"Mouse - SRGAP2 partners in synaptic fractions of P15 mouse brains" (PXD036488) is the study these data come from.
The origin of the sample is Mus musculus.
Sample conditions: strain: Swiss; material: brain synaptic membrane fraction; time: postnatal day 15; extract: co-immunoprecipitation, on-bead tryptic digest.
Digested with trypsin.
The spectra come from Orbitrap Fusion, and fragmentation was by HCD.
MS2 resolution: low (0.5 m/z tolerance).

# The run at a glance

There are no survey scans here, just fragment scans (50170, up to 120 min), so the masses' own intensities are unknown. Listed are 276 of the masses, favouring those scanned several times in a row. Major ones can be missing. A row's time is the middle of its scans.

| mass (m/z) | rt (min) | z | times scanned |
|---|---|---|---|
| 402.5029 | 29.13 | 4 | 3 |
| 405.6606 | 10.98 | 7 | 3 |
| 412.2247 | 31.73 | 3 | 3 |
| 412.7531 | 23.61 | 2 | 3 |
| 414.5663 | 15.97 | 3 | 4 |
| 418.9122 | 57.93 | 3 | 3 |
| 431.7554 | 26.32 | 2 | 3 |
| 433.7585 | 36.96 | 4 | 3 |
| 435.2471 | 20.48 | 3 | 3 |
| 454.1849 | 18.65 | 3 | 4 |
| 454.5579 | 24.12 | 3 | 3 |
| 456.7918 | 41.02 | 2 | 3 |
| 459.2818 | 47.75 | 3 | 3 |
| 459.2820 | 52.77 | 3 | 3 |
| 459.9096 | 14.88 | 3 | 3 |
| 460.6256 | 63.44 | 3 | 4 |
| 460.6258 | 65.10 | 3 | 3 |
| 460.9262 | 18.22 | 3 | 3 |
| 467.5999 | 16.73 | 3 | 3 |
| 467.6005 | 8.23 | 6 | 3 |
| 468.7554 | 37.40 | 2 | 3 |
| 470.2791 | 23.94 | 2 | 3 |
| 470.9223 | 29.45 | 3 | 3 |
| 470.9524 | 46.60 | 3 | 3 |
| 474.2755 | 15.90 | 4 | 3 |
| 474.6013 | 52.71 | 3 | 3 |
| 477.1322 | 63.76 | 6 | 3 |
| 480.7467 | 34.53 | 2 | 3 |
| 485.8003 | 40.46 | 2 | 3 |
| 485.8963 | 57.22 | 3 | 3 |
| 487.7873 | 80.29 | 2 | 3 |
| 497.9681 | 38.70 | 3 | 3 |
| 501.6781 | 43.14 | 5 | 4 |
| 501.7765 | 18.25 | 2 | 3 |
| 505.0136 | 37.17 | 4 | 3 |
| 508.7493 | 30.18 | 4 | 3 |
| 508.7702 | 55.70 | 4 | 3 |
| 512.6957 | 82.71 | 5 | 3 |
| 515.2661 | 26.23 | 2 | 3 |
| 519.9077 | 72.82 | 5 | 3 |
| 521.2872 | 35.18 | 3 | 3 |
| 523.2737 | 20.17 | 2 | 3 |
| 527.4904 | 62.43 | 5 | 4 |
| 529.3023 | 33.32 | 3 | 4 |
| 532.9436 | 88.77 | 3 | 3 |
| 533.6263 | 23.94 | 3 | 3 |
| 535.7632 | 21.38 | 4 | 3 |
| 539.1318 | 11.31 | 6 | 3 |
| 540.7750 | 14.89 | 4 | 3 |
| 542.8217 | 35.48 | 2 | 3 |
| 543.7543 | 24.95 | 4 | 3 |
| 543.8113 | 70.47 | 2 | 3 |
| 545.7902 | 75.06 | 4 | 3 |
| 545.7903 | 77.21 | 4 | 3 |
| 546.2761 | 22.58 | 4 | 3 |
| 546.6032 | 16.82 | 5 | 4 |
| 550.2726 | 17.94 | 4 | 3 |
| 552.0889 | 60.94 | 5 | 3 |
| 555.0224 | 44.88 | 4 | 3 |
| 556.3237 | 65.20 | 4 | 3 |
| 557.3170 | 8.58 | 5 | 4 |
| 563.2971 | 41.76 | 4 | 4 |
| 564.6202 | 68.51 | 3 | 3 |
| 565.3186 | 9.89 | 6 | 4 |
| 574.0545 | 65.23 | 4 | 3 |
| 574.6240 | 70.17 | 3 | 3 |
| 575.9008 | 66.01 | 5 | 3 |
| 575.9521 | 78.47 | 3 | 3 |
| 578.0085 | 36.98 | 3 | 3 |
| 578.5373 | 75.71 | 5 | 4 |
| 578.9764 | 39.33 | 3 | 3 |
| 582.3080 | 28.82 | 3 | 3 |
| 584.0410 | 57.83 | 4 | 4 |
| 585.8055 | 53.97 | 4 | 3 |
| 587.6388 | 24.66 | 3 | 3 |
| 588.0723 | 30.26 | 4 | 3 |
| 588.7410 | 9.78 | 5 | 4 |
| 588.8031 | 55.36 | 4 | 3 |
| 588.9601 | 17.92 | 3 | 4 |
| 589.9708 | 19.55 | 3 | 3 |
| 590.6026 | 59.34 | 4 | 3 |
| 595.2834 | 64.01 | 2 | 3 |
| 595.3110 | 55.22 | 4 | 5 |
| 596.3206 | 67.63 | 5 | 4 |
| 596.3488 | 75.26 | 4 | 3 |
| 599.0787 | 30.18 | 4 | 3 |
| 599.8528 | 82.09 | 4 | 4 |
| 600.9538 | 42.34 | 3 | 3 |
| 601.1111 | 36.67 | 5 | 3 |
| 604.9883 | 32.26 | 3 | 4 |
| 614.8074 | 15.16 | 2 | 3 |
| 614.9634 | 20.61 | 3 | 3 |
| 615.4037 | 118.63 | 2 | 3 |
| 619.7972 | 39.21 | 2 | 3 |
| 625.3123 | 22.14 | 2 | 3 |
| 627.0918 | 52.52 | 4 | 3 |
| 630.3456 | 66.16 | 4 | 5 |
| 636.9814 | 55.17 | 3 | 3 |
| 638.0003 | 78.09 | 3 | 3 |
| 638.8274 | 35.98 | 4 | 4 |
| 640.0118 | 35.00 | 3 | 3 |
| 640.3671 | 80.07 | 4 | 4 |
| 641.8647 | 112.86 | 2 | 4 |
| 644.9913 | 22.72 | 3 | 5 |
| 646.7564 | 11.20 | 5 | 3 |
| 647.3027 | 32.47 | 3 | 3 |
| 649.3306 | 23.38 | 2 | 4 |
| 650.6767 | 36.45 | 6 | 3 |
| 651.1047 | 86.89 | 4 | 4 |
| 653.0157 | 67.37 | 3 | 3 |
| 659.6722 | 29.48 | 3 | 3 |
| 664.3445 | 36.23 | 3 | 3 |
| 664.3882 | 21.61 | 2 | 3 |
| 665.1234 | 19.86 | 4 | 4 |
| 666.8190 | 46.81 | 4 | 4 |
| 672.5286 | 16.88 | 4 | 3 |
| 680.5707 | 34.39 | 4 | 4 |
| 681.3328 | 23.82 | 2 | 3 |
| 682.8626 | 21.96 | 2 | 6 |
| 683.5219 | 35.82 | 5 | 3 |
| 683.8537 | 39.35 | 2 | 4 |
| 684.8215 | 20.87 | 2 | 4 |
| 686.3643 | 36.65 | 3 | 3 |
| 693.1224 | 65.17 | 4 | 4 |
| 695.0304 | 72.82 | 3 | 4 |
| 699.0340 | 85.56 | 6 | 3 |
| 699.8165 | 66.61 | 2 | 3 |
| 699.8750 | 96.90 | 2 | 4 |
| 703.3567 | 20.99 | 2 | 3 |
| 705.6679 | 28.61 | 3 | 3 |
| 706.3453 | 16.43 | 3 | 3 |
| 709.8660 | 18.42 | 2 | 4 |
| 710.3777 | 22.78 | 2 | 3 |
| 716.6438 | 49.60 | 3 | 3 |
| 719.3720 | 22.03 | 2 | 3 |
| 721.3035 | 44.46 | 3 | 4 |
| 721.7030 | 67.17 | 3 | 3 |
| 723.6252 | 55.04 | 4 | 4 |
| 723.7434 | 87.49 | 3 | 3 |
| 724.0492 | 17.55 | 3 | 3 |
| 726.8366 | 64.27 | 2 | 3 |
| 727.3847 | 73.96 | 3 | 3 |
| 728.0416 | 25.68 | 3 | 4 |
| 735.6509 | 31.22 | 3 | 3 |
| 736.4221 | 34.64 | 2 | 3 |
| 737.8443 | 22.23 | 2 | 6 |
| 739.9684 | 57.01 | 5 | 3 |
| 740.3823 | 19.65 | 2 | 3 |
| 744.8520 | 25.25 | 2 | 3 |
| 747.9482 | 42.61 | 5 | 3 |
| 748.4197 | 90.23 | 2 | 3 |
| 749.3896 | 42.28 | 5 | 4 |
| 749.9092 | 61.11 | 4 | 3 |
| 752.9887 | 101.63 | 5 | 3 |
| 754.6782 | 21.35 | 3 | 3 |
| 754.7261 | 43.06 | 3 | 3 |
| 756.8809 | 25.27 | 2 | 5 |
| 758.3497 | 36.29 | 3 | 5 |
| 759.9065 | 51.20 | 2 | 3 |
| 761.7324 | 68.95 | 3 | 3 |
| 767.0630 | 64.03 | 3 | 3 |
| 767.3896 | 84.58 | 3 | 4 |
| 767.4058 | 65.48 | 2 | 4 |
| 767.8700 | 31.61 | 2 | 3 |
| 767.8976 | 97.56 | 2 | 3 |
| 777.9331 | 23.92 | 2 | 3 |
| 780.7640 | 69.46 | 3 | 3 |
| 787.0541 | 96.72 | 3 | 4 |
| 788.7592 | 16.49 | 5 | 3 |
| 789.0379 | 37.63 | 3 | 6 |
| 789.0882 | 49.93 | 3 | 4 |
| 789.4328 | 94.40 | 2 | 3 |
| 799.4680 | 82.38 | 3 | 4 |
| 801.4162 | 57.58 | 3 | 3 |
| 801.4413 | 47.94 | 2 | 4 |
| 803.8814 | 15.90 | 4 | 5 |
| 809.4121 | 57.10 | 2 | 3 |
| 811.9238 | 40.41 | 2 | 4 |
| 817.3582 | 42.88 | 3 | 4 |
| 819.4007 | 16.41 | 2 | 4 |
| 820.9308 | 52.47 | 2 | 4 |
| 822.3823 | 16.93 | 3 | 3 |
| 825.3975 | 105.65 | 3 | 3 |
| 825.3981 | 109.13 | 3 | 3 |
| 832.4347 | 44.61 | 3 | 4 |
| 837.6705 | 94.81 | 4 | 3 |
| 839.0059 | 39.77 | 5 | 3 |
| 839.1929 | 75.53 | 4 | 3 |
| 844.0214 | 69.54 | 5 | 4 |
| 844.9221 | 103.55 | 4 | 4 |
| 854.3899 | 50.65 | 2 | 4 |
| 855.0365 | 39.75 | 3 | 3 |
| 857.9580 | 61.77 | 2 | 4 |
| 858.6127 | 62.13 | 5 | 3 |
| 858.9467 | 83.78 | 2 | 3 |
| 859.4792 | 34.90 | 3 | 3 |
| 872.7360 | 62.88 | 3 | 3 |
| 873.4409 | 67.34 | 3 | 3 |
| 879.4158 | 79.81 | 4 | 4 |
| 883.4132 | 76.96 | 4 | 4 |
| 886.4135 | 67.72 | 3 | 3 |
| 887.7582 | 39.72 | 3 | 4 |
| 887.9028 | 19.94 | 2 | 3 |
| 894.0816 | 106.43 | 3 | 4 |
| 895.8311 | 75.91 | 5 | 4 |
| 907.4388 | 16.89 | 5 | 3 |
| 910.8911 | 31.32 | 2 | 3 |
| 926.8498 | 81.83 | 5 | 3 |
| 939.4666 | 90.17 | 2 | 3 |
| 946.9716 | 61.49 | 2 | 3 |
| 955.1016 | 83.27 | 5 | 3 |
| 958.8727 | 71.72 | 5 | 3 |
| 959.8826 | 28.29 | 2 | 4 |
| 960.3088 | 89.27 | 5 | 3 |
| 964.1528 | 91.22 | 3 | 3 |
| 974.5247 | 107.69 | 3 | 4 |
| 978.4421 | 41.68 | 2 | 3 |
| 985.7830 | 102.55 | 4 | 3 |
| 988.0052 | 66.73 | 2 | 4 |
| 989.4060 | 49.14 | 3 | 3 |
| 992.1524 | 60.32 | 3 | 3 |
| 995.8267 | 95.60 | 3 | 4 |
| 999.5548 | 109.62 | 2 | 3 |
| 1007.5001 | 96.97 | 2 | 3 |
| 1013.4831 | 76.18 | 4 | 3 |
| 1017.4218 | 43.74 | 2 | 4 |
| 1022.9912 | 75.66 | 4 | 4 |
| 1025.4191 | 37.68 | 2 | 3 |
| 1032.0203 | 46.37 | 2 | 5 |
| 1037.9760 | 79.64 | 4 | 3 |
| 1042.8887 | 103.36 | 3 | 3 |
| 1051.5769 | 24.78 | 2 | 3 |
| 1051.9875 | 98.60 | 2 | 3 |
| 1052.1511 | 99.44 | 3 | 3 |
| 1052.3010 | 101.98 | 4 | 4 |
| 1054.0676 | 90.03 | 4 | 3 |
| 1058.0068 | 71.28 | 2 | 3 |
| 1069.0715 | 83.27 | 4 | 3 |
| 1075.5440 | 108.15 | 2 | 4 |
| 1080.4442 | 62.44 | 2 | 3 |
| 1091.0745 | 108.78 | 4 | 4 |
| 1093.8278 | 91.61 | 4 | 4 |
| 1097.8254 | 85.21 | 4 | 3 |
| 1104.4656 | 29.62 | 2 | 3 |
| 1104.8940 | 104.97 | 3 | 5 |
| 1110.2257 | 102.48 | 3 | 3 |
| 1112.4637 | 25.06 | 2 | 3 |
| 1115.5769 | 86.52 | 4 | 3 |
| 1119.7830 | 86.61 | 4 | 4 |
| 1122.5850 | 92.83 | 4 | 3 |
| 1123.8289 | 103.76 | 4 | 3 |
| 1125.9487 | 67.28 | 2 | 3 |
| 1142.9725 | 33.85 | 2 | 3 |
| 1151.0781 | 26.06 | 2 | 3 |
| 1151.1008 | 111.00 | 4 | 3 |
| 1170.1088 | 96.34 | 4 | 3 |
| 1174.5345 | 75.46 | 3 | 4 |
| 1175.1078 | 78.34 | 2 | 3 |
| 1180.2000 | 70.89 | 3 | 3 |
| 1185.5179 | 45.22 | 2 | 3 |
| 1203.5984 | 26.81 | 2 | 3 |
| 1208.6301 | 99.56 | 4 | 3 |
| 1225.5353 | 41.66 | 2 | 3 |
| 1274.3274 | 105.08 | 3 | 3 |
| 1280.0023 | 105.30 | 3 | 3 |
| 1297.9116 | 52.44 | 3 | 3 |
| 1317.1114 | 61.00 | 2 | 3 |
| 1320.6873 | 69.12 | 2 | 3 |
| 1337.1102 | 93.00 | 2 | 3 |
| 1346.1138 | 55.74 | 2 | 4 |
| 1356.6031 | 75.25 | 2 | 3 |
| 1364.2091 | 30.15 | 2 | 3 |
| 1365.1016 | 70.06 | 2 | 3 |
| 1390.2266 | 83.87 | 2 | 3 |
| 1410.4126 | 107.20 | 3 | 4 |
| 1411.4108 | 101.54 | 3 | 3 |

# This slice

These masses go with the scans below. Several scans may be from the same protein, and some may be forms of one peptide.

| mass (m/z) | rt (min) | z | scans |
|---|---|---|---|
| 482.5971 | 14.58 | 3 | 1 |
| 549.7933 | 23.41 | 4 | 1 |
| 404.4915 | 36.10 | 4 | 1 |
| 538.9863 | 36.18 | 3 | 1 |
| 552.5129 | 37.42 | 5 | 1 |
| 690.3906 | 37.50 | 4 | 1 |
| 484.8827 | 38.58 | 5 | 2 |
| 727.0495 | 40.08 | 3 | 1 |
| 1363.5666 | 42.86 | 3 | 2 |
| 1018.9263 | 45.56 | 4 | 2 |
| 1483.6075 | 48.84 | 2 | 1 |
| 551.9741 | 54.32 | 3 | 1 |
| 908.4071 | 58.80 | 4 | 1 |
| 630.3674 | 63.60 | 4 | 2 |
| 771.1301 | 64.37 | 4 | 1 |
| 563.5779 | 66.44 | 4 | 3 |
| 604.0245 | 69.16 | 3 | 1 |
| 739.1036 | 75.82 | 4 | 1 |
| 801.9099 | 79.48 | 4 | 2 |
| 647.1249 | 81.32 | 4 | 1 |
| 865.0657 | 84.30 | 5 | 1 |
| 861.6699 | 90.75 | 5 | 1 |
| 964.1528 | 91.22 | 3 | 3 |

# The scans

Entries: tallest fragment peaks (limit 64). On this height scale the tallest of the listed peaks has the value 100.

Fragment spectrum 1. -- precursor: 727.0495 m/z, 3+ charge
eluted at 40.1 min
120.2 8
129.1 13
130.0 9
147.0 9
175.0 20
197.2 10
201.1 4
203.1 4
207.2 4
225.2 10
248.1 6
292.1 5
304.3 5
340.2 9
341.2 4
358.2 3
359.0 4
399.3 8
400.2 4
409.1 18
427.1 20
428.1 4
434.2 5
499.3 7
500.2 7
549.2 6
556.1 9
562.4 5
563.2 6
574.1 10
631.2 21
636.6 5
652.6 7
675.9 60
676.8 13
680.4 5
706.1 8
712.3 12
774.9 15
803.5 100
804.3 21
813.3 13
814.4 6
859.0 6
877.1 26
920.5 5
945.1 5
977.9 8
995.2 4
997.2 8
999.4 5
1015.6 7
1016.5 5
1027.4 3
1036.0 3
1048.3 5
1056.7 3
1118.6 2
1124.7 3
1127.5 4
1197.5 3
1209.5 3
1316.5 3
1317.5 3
What it could be:
#1 (-17.03)-QIDSFGVVPESGSLKSPHRR | probable, 90%
Peak assignments: y1 +R (175.0), y10 (1124.7), y12^2 +PE (675.9), y14^2 +VV (774.9), y15^2 +G (803.5), y16^2 +F (877.1), y17^2 +S (920.5), y18^2 +D (977.9), b2 +(-17.03)-QI (225.2), b3 +D (340.2), b4 +S (427.1), b5 +F (574.1), b6 +G (631.2), b4-H2O (409.1), b5-H2O (556.1), b7-H2O (712.3), a2 (197.2), imm F (120.2), b4+i (428.1)

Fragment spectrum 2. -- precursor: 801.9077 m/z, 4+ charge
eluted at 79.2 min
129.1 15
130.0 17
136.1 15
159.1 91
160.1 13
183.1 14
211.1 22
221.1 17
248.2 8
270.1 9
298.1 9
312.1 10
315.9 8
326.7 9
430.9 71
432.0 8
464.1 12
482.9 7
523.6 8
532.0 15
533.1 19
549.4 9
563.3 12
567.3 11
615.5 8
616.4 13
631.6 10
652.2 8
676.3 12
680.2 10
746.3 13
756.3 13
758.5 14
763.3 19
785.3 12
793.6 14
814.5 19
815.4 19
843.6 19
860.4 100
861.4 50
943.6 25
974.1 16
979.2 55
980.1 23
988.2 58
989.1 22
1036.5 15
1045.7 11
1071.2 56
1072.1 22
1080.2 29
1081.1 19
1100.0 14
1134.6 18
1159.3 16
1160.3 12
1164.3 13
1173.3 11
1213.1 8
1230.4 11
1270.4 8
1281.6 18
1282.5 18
What it could be:
#1 SARAFPYGNVAFPHLTSSAPSWPSLVDTTK | confident, 99%
Peak assignments: y2 +TK (248.2), y4 +DT (464.1), y5 +V (563.3), y6 +L (676.3), y7 +S (763.3), y8 +P (860.4), y8^2 (430.9), y10^2 +SW (567.3), b5 (533.1), b6^2 +P (315.9), b9^2 +YGN (482.9), b11 +VA (1134.6), b12 +F (1281.6), b14^2 +PH (758.5), b19^2 (988.2), b21^2 +PS (1080.2), b22^2 +W (1173.3), y1-H2O (129.1), y1-NH3 (130.0), b3-NH3 (298.1), b18-H2O^2 (943.6), b19-H2O^2 (979.2), b20^2 or y19^2 (1036.5), b21-H2O^2 or y20^2 (1071.2), imm Y (136.1), imm W (159.1), y8+i (861.4)

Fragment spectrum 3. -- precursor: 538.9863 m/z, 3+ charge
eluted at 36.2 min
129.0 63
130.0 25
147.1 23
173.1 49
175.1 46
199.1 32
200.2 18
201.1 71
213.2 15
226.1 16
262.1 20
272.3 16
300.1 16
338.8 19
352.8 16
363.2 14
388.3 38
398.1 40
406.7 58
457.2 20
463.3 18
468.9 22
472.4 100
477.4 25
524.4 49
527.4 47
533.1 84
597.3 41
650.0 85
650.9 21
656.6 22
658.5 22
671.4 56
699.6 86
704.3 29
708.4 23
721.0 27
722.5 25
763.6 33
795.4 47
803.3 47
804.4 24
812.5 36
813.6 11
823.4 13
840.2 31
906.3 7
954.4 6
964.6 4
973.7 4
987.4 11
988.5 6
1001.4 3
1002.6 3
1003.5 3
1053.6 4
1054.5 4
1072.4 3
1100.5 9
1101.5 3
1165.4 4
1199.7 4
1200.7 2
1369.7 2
What it could be:
#1 AEVTRFVPTALRVR | confident, 99%
Peak assignments: y1 +R (175.1), y7 (812.5), y7^2 (406.7), y11^2 (658.5), y12^2 +V (708.4), y12^3 (472.4), b2 +AE (201.1), b3 +V (300.1), b6 +TRF (704.3), b6^2 (352.8), b7 +V (803.3), b9 +PT (1001.4), b12^2 +ALR (671.4), b13^2 +V (721.0), y5-NH3 (597.3), b10-H2O (1054.5), a2 (173.1), y4^2 or a3 (272.3), precursor-H2O^3 (533.1), b7+i (804.4), y7+i (813.6)

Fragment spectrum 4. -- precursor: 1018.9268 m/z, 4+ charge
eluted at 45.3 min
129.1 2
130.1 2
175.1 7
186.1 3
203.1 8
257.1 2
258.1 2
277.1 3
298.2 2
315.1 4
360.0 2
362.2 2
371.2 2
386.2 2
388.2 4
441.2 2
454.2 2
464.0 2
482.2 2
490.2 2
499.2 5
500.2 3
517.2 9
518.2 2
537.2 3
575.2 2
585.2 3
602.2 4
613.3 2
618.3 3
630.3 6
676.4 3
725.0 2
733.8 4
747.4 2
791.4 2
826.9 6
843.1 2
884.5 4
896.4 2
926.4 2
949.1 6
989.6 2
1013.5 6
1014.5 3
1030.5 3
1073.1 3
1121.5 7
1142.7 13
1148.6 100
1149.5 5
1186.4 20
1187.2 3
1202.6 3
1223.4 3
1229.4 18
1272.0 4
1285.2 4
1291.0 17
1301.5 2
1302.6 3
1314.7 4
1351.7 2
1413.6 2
What it could be:
#1 MAGQEIPEEGREVEEFSEEEDADDSDDSEAEKQSQK | confident, 99%
Peak assignments: y3 +SQK (362.2), y4 +Q (490.2), y5 +K (618.3), y6 +E (747.4), y12 (1351.7), y13^2 +D (733.8), y15^2 +AD (826.9), y16^2 +D (884.5), y17^2 +E (949.1), y18^2 +E (1013.5), y20^2 +SE (1121.5), y30^3 (1148.6), y32^3 +EI (1229.4), y34^3 +GQ (1291.0), b2 +MA (203.1), b4 +GQ (388.2), b5 +E (517.2), b6 +I (630.3), y1-H2O (129.1), y2-NH3 (258.1), y30-H2O^3 (1142.7), b5-H2O (499.2), b6-NH3 (613.3), a2 (175.1), b5+i (518.2)

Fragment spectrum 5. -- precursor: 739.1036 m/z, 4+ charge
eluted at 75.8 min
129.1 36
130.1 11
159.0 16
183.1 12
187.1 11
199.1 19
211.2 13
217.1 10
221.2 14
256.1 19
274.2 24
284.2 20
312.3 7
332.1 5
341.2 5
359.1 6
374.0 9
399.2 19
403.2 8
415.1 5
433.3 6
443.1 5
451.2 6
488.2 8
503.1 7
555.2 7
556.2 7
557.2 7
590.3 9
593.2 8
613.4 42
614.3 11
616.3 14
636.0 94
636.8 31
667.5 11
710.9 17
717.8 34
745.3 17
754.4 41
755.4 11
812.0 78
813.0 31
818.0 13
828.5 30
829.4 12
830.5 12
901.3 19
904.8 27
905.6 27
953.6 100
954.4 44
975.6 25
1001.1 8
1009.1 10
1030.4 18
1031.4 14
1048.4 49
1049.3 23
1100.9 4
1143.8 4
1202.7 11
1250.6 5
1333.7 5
What it could be:
#1 KNPFEESSEPWDSSMNLFSKPIEVR | confident, 99%
Peak assignments: y2 +VR (274.2), y3 +E (403.2), y5 +PI (613.4), y7 +SK (828.5), y8 +F (975.6), y8^2 (488.2), y10 +NL (1202.7), y11 +M (1333.7), y11^2 (667.5), y12^2 +S (710.9), y13^2 +S (754.4), y14^2 +D (812.0), y16^2 +PW (953.6), y16^3 (636.0), b5 (616.3), b6 +E (745.3), b9 +SSE (1048.4), y2-H2O (256.1), y17-H2O^2 (1009.1), b9-H2O (1030.4), a3 (312.3), y23^3 or y15^2 (904.8), imm W (159.0), y5+i (614.3), y7+i (829.4), b9+i (1049.3)

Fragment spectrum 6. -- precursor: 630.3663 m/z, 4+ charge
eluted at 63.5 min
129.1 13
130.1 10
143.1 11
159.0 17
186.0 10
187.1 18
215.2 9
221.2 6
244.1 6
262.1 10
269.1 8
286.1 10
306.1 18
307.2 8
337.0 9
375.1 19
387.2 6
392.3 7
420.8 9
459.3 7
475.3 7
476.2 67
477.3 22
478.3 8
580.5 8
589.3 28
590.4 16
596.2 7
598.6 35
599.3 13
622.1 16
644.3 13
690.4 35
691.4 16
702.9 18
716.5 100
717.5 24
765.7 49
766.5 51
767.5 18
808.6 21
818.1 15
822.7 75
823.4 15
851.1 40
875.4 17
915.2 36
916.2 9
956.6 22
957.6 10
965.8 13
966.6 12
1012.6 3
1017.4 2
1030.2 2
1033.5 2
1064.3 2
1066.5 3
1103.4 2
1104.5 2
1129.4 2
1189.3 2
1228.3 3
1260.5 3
What it could be:
#1 TGLPPSRRLPGAIDVIGQTITISR | probable, 90%
Peak assignments: y2 +SR (262.1), y3 +I (375.1), y4 +T (476.2), y5 +I (589.3), y6 +T (690.4), y8 +GQ (875.4), b2 +TG (159.0), b14^2 (716.5), b15^2 +V (765.7), b16^2 +I (822.7), b17^2 +G (851.1), b18^2 +Q (915.2), b19^2 +T (965.8), b19^3 (644.3), b22^2 +ITI (1129.4), y4-NH3 (459.3), y20-H2O^2 (1066.5), b19-H2O^2 (956.6), a11 (1104.5), y4+i (477.3)

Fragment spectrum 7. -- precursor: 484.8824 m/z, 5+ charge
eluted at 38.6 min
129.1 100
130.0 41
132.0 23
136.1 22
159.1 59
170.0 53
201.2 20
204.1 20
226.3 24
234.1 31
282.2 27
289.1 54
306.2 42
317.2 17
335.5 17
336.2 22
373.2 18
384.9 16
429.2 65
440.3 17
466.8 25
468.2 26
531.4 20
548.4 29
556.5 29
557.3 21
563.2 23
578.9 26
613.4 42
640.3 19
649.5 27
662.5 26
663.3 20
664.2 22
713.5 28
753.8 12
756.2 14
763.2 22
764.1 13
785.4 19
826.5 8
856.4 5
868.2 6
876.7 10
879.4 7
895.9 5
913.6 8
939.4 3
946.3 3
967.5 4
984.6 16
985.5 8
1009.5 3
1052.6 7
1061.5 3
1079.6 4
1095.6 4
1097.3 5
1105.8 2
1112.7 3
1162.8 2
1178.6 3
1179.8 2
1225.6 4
What it could be:
#1 WFPTHVQVTVLQAKDLKPKGK | confident, 99%
Peak assignments: y2 +GK (204.1), y4 +PK (429.2), y7 +DLK (785.4), y8 +K (913.6), y9 +A (984.6), y10 +Q (1112.7), y11 +L (1225.6), y11^2 (613.4), y12^2 +V (663.3), y13^2 +T (713.5), y14^2 +V (763.2), y16^2 +VQ (876.7), y18^3 +TH (664.2), b6^2 (384.9), y1-H2O (129.1), y10-NH3 (1095.6), b7-NH3 (879.4), b9-NH3 (1079.6), b10-NH3 (1178.6), a2 (306.2), b5^2 or y6^2 (335.5), imm W (159.1), y9+i (985.5), b10-NH3+i (1179.8)

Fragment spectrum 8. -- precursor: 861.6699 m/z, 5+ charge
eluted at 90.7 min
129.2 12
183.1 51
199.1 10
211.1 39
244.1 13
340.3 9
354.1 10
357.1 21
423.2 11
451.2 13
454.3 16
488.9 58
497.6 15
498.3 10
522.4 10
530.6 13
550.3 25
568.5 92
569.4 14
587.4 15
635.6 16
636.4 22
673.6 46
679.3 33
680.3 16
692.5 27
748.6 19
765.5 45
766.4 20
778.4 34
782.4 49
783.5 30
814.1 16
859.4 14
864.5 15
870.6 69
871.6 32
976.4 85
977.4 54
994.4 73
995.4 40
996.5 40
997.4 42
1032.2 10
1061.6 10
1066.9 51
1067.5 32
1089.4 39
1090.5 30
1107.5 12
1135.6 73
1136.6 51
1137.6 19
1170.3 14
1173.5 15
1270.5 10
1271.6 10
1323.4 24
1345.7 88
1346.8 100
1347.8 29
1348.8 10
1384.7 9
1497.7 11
What it could be:
#1 NAQHVEVESIPLPDMPHAPSNILIQDIPLPGAQPPSILKK | probable, 90%
Peak assignments: y7 (782.4), y11 (1135.6), y11^2 (568.5), y13 +PL (1345.7), y13^2 (673.6), y22^2 (1170.3), b4 (451.2), b5 +V (550.3), b6 +E (679.3), b6^2 (340.3), b7 +V (778.4), b8^2 +E (454.3), b9 +S (994.4), b9^2 (497.6), b10 +I (1107.5), b19^2 (1032.2), b9-H2O (976.4), a4 (423.2), b14^2 or y7-NH3 (765.5), b10-H2O or b30^3 (1089.4), b6+i (680.3), y7+i (783.5), b9-H2O+i (977.4), b9+i (995.4), y11+i (1136.6)

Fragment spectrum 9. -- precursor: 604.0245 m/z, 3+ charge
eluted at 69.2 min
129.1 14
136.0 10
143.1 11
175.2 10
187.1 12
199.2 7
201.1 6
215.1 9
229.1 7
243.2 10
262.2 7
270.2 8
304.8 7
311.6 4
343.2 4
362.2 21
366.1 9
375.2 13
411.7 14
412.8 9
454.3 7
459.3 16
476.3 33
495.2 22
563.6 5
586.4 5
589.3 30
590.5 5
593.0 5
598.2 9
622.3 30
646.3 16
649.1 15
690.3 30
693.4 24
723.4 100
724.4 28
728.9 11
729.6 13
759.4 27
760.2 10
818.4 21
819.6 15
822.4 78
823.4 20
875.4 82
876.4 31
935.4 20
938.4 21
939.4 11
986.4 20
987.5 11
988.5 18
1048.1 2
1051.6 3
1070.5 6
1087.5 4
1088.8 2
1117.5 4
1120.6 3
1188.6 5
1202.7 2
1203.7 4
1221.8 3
Against scan 6, the neutral mass is about 708.38 Da lighter. Recurring here: that scan's y2, y3, y4, y5, y6 and y8. Moved by the same mass, divided by the ion's charge: that scan's b14^2 to 362.2 (b7^2 here), b15^2 to 411.7 (b8^2 here).
What it could be:
#1 RLPGAIDVIGQTITISR | confident, 99%
Peak assignments: y2 +SR (262.2), y3 +I (375.2), y4 +T (476.3), y5 +I (589.3), y6 +T (690.3), y7 +Q (818.4), y8 +G (875.4), y9 +I (988.5), y10 +V (1087.5), y11 +D (1202.7), b2 +RL (270.2), b2^2 (136.0), b5 +PGA (495.2), b6^2 +I (304.8), b7 +D (723.4), b7^2 (362.2), b8 +V (822.4), b8^2 (411.7), b9 +I (935.4), b11 +GQ (1120.6), b12 +T (1221.8), y10-NH3 (1070.5), b9-H2O^2 (459.3), b12-H2O (1203.7), a1 (129.1), y1 or b3-H2O^2 (175.2), precursor-H2O^3 (598.2), y5+i (590.5), b7+i (724.4), b8+i (823.4), y8+i (876.4)

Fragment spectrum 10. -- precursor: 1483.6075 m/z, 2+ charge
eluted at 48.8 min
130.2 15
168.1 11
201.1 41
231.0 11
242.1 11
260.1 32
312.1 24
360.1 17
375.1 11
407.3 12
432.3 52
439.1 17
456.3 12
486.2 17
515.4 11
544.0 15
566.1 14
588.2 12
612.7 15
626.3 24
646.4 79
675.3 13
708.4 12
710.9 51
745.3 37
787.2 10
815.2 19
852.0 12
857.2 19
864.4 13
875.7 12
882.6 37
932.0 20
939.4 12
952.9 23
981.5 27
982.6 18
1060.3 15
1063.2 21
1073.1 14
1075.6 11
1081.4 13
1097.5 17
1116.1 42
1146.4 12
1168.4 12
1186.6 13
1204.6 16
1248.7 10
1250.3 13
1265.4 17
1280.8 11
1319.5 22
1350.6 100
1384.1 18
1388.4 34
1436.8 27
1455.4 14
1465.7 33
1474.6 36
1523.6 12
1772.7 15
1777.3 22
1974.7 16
What it could be:
#1 VTETEDDSDSDSDDDEDDVHVTIGDIK | confident, 99%
Peak assignments: y2 +IK (260.1), y3 +D (375.1), y4 +G (432.3), y6 +TI (646.4), y7 +V (745.3), y8 +H (882.6), y9 +V (981.5), y13 (1455.4), y16 +SDD (1772.7), y18 +SD (1974.7), y21^2 +DSD (1146.4), y24^2 +TED (1319.5), b2 +VT (201.1), b6 (675.3), y2-H2O (242.1), y8-H2O (864.4), b3-H2O (312.1), precursor-H2O^2 (1474.6), y9+i (982.6)

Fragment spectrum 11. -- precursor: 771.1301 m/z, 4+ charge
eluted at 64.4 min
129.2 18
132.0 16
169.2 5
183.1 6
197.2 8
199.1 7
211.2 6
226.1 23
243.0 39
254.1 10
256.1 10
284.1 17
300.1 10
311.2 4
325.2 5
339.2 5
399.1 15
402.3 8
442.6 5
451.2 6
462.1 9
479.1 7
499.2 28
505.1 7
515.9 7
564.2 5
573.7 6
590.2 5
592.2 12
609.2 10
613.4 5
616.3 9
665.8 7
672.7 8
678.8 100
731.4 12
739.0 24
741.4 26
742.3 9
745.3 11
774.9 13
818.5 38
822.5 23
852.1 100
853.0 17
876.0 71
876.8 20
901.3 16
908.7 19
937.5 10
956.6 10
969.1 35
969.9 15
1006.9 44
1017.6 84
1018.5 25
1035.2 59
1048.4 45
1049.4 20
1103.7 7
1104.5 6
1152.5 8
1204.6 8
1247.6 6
Relative to scan 5, this peptide measures about 128.11 Da heavier. The peaks in common include scan 5's b5, b6 and b9. Shifted by that mass, divided by the ion's charge: scan 5's y2 to 402.3 (y3 here), y5 to 741.4 (y6 here), y7 to 956.6 (y8 here), y8 to 1103.7 (y9 here), y11^2 to 731.4 (y12^2 here).
What it could be:
#1 KNPFEESSEPWDSSMNLFSKPIEVRK | confident, 99%
Peak assignments: y3 +VRK (402.3), y6 +PIE (741.4), y8 +SK (956.6), y9 +F (1103.7), y11^2 +NL (665.8), y12^2 +M (731.4), y13^2 +S (774.9), y14^2 +S (818.5), y15^2 +D (876.0), y16^2 +W (969.1), y17^2 +P (1017.6), y17^3 (678.8), b2 +KN (243.0), b5 +PFE (616.3), b6 +E (745.3), b9 +SSE (1048.4), y1-H2O (129.2), b2-NH3 (226.1), b8-H2O (901.3), y6+i (742.3), b9+i (1049.4)

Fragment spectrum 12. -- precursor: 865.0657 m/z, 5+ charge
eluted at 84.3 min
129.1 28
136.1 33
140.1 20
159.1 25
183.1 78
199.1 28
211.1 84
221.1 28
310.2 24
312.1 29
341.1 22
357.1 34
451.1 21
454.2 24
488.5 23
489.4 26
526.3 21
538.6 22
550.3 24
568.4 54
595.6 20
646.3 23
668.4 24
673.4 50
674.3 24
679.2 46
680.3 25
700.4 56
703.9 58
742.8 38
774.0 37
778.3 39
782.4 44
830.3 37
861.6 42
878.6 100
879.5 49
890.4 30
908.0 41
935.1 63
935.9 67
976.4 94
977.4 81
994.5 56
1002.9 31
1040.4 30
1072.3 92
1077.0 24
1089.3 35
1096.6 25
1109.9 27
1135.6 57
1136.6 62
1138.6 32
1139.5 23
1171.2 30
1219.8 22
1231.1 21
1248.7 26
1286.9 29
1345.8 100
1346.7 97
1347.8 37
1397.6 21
What it could be:
#1 NAQHVEVESIPLPDM(+15.99)PHAPSNILIQDIPLPGAQPPSILKK as its M+1 isotope | possible, 40%
#2 NAQHVEVESIPLPDM(+15.99)PHAPSN(+0.98)ILIQDIPLPGAQPPSILKK | unlikely, 35%
Peak assignments (first sequence): y7 (782.4), y11 (1135.6), y11^2 (568.4), y12 +L (1248.7), y13 +P (1345.8), y13^2 (673.4), y17^2 (908.0), y31^3 (1109.9), y32^3 +S (1138.6), b4 (451.1), b5 +V (550.3), b6 +E (679.2), b7 +V (778.3), b8^2 +E (454.2), b9 +S (994.5), b19^2 (1040.4), y1-H2O (129.1), y6-NH3 (668.4), b8-NH3 (890.4), b9-H2O (976.4), b13-NH3 (1397.6), precursor-H2O^5 (861.6), b6+i (680.3), y13+i (1346.7)

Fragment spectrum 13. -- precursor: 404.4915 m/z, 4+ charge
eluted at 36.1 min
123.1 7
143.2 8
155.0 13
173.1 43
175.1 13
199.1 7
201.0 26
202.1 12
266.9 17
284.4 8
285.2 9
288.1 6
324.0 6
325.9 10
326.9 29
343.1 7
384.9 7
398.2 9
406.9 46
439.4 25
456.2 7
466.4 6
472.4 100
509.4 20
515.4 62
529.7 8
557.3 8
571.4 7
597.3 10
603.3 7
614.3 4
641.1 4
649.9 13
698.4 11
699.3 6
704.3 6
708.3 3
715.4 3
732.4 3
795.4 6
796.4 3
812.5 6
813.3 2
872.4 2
Same neutral mass as scan 3, in a different charge state and at about the same time. Recurring here: scan 3's b2, b6, y1, y7, y7^2 and y12^3.
What it could be:
#1 AEVTRFVPTALRVR | confident, 99%
Peak assignments: y1 +R (175.1), y5 (614.3), y6 +T (715.4), y7 +P (812.5), y7^2 (406.9), y8^2 +V (456.2), y9^2 +F (529.7), y11^3 +TR (439.4), y12^3 +V (472.4), y13^3 +E (515.4), b2 +AE (201.0), b5 +VTR (557.3), b6 +F (704.3), y5-NH3 (597.3), y6-NH3 (698.4), a2 (173.1), y7-NH3^2 or y7-H2O^2 (398.2), y6-NH3+i (699.3), y7+i (813.3)

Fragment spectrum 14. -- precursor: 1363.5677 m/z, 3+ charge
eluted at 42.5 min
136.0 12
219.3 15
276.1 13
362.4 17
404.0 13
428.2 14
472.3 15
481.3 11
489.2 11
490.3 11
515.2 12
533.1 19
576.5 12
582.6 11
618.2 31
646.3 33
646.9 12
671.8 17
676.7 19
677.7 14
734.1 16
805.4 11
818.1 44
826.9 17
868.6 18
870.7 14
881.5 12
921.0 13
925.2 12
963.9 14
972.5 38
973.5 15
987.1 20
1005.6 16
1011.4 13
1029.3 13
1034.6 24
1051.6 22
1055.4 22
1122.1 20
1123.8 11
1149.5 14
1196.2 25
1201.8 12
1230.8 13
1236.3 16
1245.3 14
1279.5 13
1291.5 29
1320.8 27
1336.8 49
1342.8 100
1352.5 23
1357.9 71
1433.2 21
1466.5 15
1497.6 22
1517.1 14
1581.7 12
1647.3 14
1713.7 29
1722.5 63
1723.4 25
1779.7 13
Relative to scan 4, the neutral mass is about 16.00 Da heavier. Recurring here: scan 4's y3, y5, y13^2 and y15^2. Shifted by that mass: scan 4's b4 to 404.0, b5 to 533.1, b6 to 646.3.
What it could be:
#1 M(+15.99)AGQEIPEEGREVEEFSEEEDADDSDDSEAEKQSQK | probable, 90%
Peak assignments: y3 +SQK (362.4), y5 +KQ (618.2), y7 +AE (818.1), y9 +SE (1034.6), y10 +D (1149.5), y13 +DSD (1466.5), y13^2 (734.1), y14 +D (1581.7), y15^2 +A (826.9), y26^3 (1011.4), y30^2 (1722.5), b3 +M(+15.99)AG (276.1), b4 +Q (404.0), b5 +E (533.1), b6 +I (646.3), y4-H2O (472.3), b5-H2O (515.2), precursor-H2O^3 (1357.9)

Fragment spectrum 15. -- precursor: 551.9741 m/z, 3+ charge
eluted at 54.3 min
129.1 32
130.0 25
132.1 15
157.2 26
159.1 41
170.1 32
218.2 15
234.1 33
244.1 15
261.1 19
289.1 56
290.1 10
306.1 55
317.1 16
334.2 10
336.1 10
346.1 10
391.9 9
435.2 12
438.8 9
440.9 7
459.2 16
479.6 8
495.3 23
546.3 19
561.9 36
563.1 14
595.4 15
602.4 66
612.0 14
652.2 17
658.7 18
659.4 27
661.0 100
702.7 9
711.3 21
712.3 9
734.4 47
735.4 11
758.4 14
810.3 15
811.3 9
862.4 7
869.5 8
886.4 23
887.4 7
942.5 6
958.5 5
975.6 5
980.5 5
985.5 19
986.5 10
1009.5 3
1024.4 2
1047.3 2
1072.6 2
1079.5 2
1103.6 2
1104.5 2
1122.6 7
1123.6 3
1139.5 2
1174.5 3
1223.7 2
Against scan 7, the neutral mass is about 766.48 Da lighter. Moved by the same mass: scan 7's y9 to 218.2 (y2 here), y10 to 346.1 (y3 here), y11 to 459.2 (y4 here).
What it could be:
#1 WFPTHVQVTVLQAK | confident, 99%
Peak assignments: y2 +AK (218.2), y3 +Q (346.1), y4 +L (459.2), y6 +TV (659.4), y7 +V (758.4), y8 +Q (886.4), y9 +V (985.5), y10 +H (1122.6), y10^2 (561.9), y11 +T (1223.7), y12^2 +P (661.0), y12^3 (440.9), y13^2 +F (734.4), b2 +WF (334.2), y1-H2O (129.1), y10-H2O (1104.5), b9-NH3 (1079.5), a2 (306.1), imm W (159.1), y8+i (887.4), y9+i (986.5), y10+i (1123.6)

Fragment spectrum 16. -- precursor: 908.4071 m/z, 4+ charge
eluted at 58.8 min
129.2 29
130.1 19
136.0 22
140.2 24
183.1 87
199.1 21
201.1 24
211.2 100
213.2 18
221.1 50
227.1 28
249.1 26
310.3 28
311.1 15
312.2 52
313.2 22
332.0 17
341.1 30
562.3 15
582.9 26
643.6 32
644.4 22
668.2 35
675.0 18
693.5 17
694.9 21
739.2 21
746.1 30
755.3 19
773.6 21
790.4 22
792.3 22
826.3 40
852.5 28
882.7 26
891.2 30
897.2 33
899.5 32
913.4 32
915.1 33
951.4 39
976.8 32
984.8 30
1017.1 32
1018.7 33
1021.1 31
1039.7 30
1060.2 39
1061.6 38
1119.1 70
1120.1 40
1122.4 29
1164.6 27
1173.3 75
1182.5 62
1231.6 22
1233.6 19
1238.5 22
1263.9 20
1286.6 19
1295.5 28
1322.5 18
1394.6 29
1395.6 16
What it could be:
#1 KSDGVFSDTSSAIVPSTHMPDANPEFSSGEM(+15.99)QMK | possible, 60%
#2 KSDGVFSDTSSAIVPSTHMPDANPEFSSGEMQM(+15.99)K | unlikely, 30%
Peak assignments (first sequence): y6 (739.2), y7 +S (826.3), y8 +S (913.4), y9 +F (1060.2), y11 +PE (1286.6), y17^2 (976.8), y20^2 +PST (1119.1), b12 (1182.5), b13 +I (1295.5), b14 +V (1394.6), b16^2 +PS (790.4), b23^2 (1173.3), y1-H2O (129.2), b2-NH3 (199.1), b14+i (1395.6)

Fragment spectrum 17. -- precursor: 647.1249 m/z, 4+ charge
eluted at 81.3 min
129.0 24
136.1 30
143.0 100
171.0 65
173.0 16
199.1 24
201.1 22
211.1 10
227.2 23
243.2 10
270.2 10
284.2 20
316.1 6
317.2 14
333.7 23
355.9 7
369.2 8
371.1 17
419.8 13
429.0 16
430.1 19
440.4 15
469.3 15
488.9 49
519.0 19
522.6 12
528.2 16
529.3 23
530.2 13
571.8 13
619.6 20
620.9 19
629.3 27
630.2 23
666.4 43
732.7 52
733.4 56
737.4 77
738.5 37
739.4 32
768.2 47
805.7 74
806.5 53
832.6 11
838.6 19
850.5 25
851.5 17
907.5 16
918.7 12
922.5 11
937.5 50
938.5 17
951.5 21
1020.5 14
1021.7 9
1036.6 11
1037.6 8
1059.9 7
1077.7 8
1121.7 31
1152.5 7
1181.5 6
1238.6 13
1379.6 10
What it could be:
#1 AVLSPIRGLLTPESDVSIAHVLAAR | confident, 99%
Peak assignments: y3 +AAR (317.2), y4 +L (430.1), y5 +V (529.3), y6 +H (666.4), y6^2 (333.7), y8 +IA (850.5), y9 +S (937.5), y9^2 (469.3), y10 +V (1036.6), y10^2 (519.0), y12 +SD (1238.6), y14^2 +PE (732.7), y14^3 (488.9), y15^3 +T (522.6), y20^2 (1059.9), y22^3 +SP (768.2), y23^3 +L (805.7), b2 +AV (171.0), b3 +L (284.2), b4 +S (371.1), b9 (907.5), b11 +LT (1121.7), b19-H2O^2 (951.5), a2 (143.0), y7 or b7 (737.4), y8+i (851.5), y9+i (938.5), y10+i (1037.6)

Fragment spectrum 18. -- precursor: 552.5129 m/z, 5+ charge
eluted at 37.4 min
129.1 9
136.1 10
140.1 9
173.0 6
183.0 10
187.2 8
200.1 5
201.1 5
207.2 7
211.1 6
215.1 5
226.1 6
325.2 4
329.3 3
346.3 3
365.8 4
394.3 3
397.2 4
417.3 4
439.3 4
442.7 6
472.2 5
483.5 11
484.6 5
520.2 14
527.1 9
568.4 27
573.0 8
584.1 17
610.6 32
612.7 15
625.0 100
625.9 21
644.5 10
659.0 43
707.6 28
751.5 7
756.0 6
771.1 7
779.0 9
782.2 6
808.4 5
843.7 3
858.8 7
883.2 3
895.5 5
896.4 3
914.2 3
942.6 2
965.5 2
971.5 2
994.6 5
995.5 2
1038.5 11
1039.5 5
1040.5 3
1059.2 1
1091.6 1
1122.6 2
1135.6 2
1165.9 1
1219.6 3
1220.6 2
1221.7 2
What it could be:
#1 LPPGRKPPGPPPGPPPPQVLQMYGRK | probable, 90%
Peak assignments: y6 (782.2), y7 +L (895.5), y8 +V (994.6), y9 +Q (1122.6), y10 +P (1219.6), y10^2 (610.6), y11^2 +P (659.0), y12^2 +P (707.6), y13^2 +P (756.0), b2 +LP (211.1), b6^2 (325.2), b8 +PP (843.7), b13^2 (625.0), b18^2 (883.2), y1-H2O (129.1), a2 or b4^2 (183.0), imm Y (136.1), y7+i (896.4), y8+i (995.5), y10+i (1220.6)

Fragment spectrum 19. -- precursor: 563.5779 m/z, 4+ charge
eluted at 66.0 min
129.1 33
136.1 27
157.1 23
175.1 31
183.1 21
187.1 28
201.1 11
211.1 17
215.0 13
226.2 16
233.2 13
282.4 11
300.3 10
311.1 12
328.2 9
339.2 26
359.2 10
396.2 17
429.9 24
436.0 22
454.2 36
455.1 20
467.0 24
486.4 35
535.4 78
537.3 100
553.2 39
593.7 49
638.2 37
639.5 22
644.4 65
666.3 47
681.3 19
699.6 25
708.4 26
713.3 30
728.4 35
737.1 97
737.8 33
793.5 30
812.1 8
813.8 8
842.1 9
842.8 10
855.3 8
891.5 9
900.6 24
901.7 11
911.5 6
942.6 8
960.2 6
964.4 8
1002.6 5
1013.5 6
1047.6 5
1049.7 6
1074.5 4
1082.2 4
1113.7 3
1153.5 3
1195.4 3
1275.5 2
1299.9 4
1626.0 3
What it could be:
#1 LPGAIDVIGQTITISRVEGRR | confident, 99%
Peak assignments: y1 +R (175.1), y9^2 (537.3), y10^2 +I (593.7), y10^3 (396.2), y11^2 +T (644.4), y12^2 +Q (708.4), y13^2 +G (737.1), y14^2 +I (793.5), y15^2 +V (842.8), y16^2 +D (900.6), y19^3 +GAI (681.3), b2 +LP (211.1), b4 +GA (339.2), b7 +IDV (666.3), b10 +IGQ (964.4), y1-H2O (157.1), y12-H2O^2 (699.6), y16-H2O^2 (891.5), b11-H2O (1047.6), a2 (183.1)

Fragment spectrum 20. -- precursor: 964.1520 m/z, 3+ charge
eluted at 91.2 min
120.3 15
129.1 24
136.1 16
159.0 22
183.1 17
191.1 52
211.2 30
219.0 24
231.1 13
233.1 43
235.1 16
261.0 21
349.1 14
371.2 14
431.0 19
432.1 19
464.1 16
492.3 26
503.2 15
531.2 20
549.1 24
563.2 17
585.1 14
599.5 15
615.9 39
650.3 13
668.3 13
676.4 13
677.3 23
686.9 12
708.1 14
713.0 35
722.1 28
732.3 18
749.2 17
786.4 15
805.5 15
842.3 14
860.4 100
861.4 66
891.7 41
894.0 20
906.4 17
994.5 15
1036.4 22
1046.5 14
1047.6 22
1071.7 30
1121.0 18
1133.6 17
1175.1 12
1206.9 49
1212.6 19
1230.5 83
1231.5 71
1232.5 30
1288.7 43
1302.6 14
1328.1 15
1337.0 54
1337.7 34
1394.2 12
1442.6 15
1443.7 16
Compared with scan 2, the neutral mass is about 314.17 Da lighter. Shared peaks include scan 2's y4, y5, y6 and y8. Shifted by that mass: scan 2's b5 to 219.0 (b2 here).
What it could be:
#1 AFPYGNVAFPHLTSSAPSWPSLVDTTK | confident, 99%
Peak assignments: y3 +TTK (349.1), y4 +D (464.1), y5 +V (563.2), y6 +L (676.4), y8 +PS (860.4), y9 +W (1046.5), y10 +S (1133.6), y11 +P (1230.5), y11^2 (615.9), y20^2 (1071.7), y21^2 +V (1121.0), y23^2 +GN (1206.9), y25^2 +PY (1337.0), y25^3 (891.7), b2 +AF (219.0), b6 (650.3), b7 +V (749.2), y1-H2O (129.1), y2-NH3 (231.1), y8-H2O (842.3), y11-H2O (1212.6), b7-NH3 (732.3), a2 (191.1), y19^2 or a10 (1036.4), imm F (120.3), imm Y (136.1), imm W (159.0), y8+i (861.4), y11+i (1231.5)

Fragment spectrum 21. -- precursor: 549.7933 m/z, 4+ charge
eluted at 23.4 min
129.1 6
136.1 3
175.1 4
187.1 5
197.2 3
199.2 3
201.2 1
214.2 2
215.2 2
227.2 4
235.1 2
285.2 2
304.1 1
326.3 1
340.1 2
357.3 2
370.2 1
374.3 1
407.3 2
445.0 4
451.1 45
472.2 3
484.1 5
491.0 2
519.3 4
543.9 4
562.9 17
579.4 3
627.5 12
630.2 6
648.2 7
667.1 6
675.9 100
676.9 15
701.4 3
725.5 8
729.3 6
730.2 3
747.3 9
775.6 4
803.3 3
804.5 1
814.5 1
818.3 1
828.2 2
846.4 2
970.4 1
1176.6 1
Relative to scan 1, the neutral mass is about 17.02 Da heavier. The peaks in common include that scan's y1, y12^2 and y15^2. Moved by the same mass: scan 1's b3 to 357.3, b6 to 648.2.
What it could be:
#1 QIDSFGVVPESGSLKSPHRR | confident, 99%
Peak assignments: y1 +R (175.1), y8^2 (491.0), y9^2 +G (519.3), y10^2 +S (562.9), y11^2 +E (627.5), y12^2 +P (675.9), y12^3 (451.1), y13^2 +V (725.5), y13^3 (484.1), y15^2 +GV (803.3), b3 +QID (357.3), b6 +SFG (648.2), b7 +V (747.3), b8 +V (846.4), b6-H2O (630.2), b7-H2O (729.3), a2 (214.2), b7-H2O+i (730.2)

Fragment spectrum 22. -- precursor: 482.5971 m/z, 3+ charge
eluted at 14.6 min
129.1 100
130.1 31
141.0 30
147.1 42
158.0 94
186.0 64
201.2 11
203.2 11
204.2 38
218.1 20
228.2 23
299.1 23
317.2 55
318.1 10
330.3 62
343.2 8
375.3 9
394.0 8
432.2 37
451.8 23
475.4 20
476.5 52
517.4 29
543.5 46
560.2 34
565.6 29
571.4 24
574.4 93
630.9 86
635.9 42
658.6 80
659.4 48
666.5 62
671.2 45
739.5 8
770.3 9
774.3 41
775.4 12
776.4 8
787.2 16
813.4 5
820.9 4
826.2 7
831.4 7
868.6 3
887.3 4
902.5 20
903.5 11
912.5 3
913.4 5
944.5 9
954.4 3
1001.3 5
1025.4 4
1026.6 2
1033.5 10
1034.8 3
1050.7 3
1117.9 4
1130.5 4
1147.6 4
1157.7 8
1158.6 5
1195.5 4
What it could be:
#1 NAINMKDVKDLGK | confident, 99%
Peak assignments: y1 +K (147.1), y2 +G (204.2), y3 +L (317.2), y4 +D (432.2), y5 +K (560.2), y6^2 +V (330.3), y7 +D (774.3), y8 +K (902.5), y8^2 (451.8), y9 +M (1033.5), y9^2 (517.4), y10 +N (1147.6), y10^2 (574.4), y11^2 +I (630.9), y12^2 +A (666.5), b2 +NA (186.0), b3 +I (299.1), b7 (787.2), b7^2 (394.0), y1-H2O (129.1), y10-NH3 (1130.5), b7-NH3 (770.3), a2 (158.0), b10^2 or y10-H2O^2 (565.6), precursor-H2O^3 (476.5), y7+i (775.4), y8+i (903.5)

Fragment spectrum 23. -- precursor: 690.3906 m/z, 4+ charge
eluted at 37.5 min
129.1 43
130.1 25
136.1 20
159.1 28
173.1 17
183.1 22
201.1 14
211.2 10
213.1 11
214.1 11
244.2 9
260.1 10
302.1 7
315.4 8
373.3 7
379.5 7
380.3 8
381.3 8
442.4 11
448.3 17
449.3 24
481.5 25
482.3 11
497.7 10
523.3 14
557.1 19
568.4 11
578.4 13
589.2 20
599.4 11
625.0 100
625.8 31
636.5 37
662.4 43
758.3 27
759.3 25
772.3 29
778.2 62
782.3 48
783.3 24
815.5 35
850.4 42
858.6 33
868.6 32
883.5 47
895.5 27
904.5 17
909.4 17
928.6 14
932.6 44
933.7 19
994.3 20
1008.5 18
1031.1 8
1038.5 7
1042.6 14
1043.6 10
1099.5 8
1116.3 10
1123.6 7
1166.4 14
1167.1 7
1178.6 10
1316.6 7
The same neutral mass as scan 18, in a different charge state and at about the same time. Shared peaks include scan 18's b2, b13^2, y6, y7 and y8.
What it could be:
#1 LPPGRKPPGPPPGPPPPQVLQMYGRK | probable, 90%
Peak assignments: y4 (523.3), y6 +QM (782.3), y7 +L (895.5), y7^2 (448.3), y8 +V (994.3), y8^2 (497.7), y11 +PPQ (1316.6), y24^3 (850.4), b2 +LP (211.2), b13^2 (625.0), b14^3 +P (449.3), b18^3 (589.2), b19^2 +V (932.6), y1-H2O (129.1), y5-H2O (636.5), a8 (815.5), a2 or b4^2 (183.1), b18^2 or b9-NH3 (883.5), imm Y (136.1), y6+i (783.3)

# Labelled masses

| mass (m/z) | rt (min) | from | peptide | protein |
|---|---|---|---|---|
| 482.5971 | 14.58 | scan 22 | NAINMKDVKDLGK | Syt1 |
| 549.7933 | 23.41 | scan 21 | QIDSFGVVPESGSLKSPHRR | Rab11fip2 |
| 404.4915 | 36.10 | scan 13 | AEVTRFVPTALRVR | Wbp11 |
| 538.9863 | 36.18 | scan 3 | AEVTRFVPTALRVR | Wbp11 |
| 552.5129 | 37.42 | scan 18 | LPPGRKPPGPPPGPPPPQVLQMYGRK | Wbp11 |
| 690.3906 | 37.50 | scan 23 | LPPGRKPPGPPPGPPPPQVLQMYGRK | Wbp11 |
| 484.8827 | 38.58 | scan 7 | WFPTHVQVTVLQAKDLKPKGK | Rab11fip2 |
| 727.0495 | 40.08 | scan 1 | (-17.03)-QIDSFGVVPESGSLKSPHRR | Rab11fip2 |
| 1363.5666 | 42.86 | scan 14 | M(+15.99)AGQEIPEEGREVEEFSEEEDADDSDDSEAEKQSQK | Wbp11 |
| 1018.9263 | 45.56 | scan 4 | MAGQEIPEEGREVEEFSEEEDADDSDDSEAEKQSQK | Wbp11 |
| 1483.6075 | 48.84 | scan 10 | VTETEDDSDSDSDDDEDDVHVTIGDIK | Fip1l1 |
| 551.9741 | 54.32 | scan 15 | WFPTHVQVTVLQAK | Rab11fip2 |
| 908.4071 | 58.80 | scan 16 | KSDGVFSDTSSAIVPSTHMPDANPEFSSGEM(+15.99)QMK (site uncertain) | Rab11fip2 |
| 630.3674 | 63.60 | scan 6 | TGLPPSRRLPGAIDVIGQTITISR | a variant or close relative of Fip1l1 |
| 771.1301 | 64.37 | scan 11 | KNPFEESSEPWDSSMNLFSKPIEVRK | Rab11fip2 |
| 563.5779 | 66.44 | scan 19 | LPGAIDVIGQTITISRVEGRR | Fip1l1 |
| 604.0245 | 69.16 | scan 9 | RLPGAIDVIGQTITISR | Fip1l1 |
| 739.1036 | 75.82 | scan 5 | KNPFEESSEPWDSSMNLFSKPIEVR | Rab11fip2 |
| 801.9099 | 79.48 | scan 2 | SARAFPYGNVAFPHLTSSAPSWPSLVDTTK | Fip1l1 |
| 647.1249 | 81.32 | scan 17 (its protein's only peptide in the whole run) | AVLSPIRGLLTPESDVSIAHVLAAR | Fam98c (rests on one peptide) |
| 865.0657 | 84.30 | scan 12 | NAQHVEVESIPLPDM(+15.99)PHAPSNILIQDIPLPGAQPPSILKK as its M+1 isotope (only a guess) | Wbp11, if the peptide is right |
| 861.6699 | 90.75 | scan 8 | NAQHVEVESIPLPDMPHAPSNILIQDIPLPGAQPPSILKK | Wbp11 |
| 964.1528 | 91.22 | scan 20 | AFPYGNVAFPHLTSSAPSWPSLVDTTK | Fip1l1 |

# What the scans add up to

- Scans 1, 5, 7, 11, 15, 16 and 21: 6 peptides of Rab11 family-interacting protein 2 (Rab11fip2, G3XA57). These scans cover residues 10-30, 175-208, 255-274 and 322-347 of its 512 residues.
- Scans 2, 6, 9, 10, 19 and 20: 6 peptides of Pre-mRNA 3'-end-processing factor FIP1 (Fip1l1, Q9D824) or of its close relatives.
- Scans 3, 4, 8, 13, 14, 18 and 23: 4 peptides of WW domain-binding protein 11 (Wbp11, Q923D5). These scans cover residues 130-169, 193-218, 337-372 and 573-586 of its 641 residues. Scan 12 may belong here too.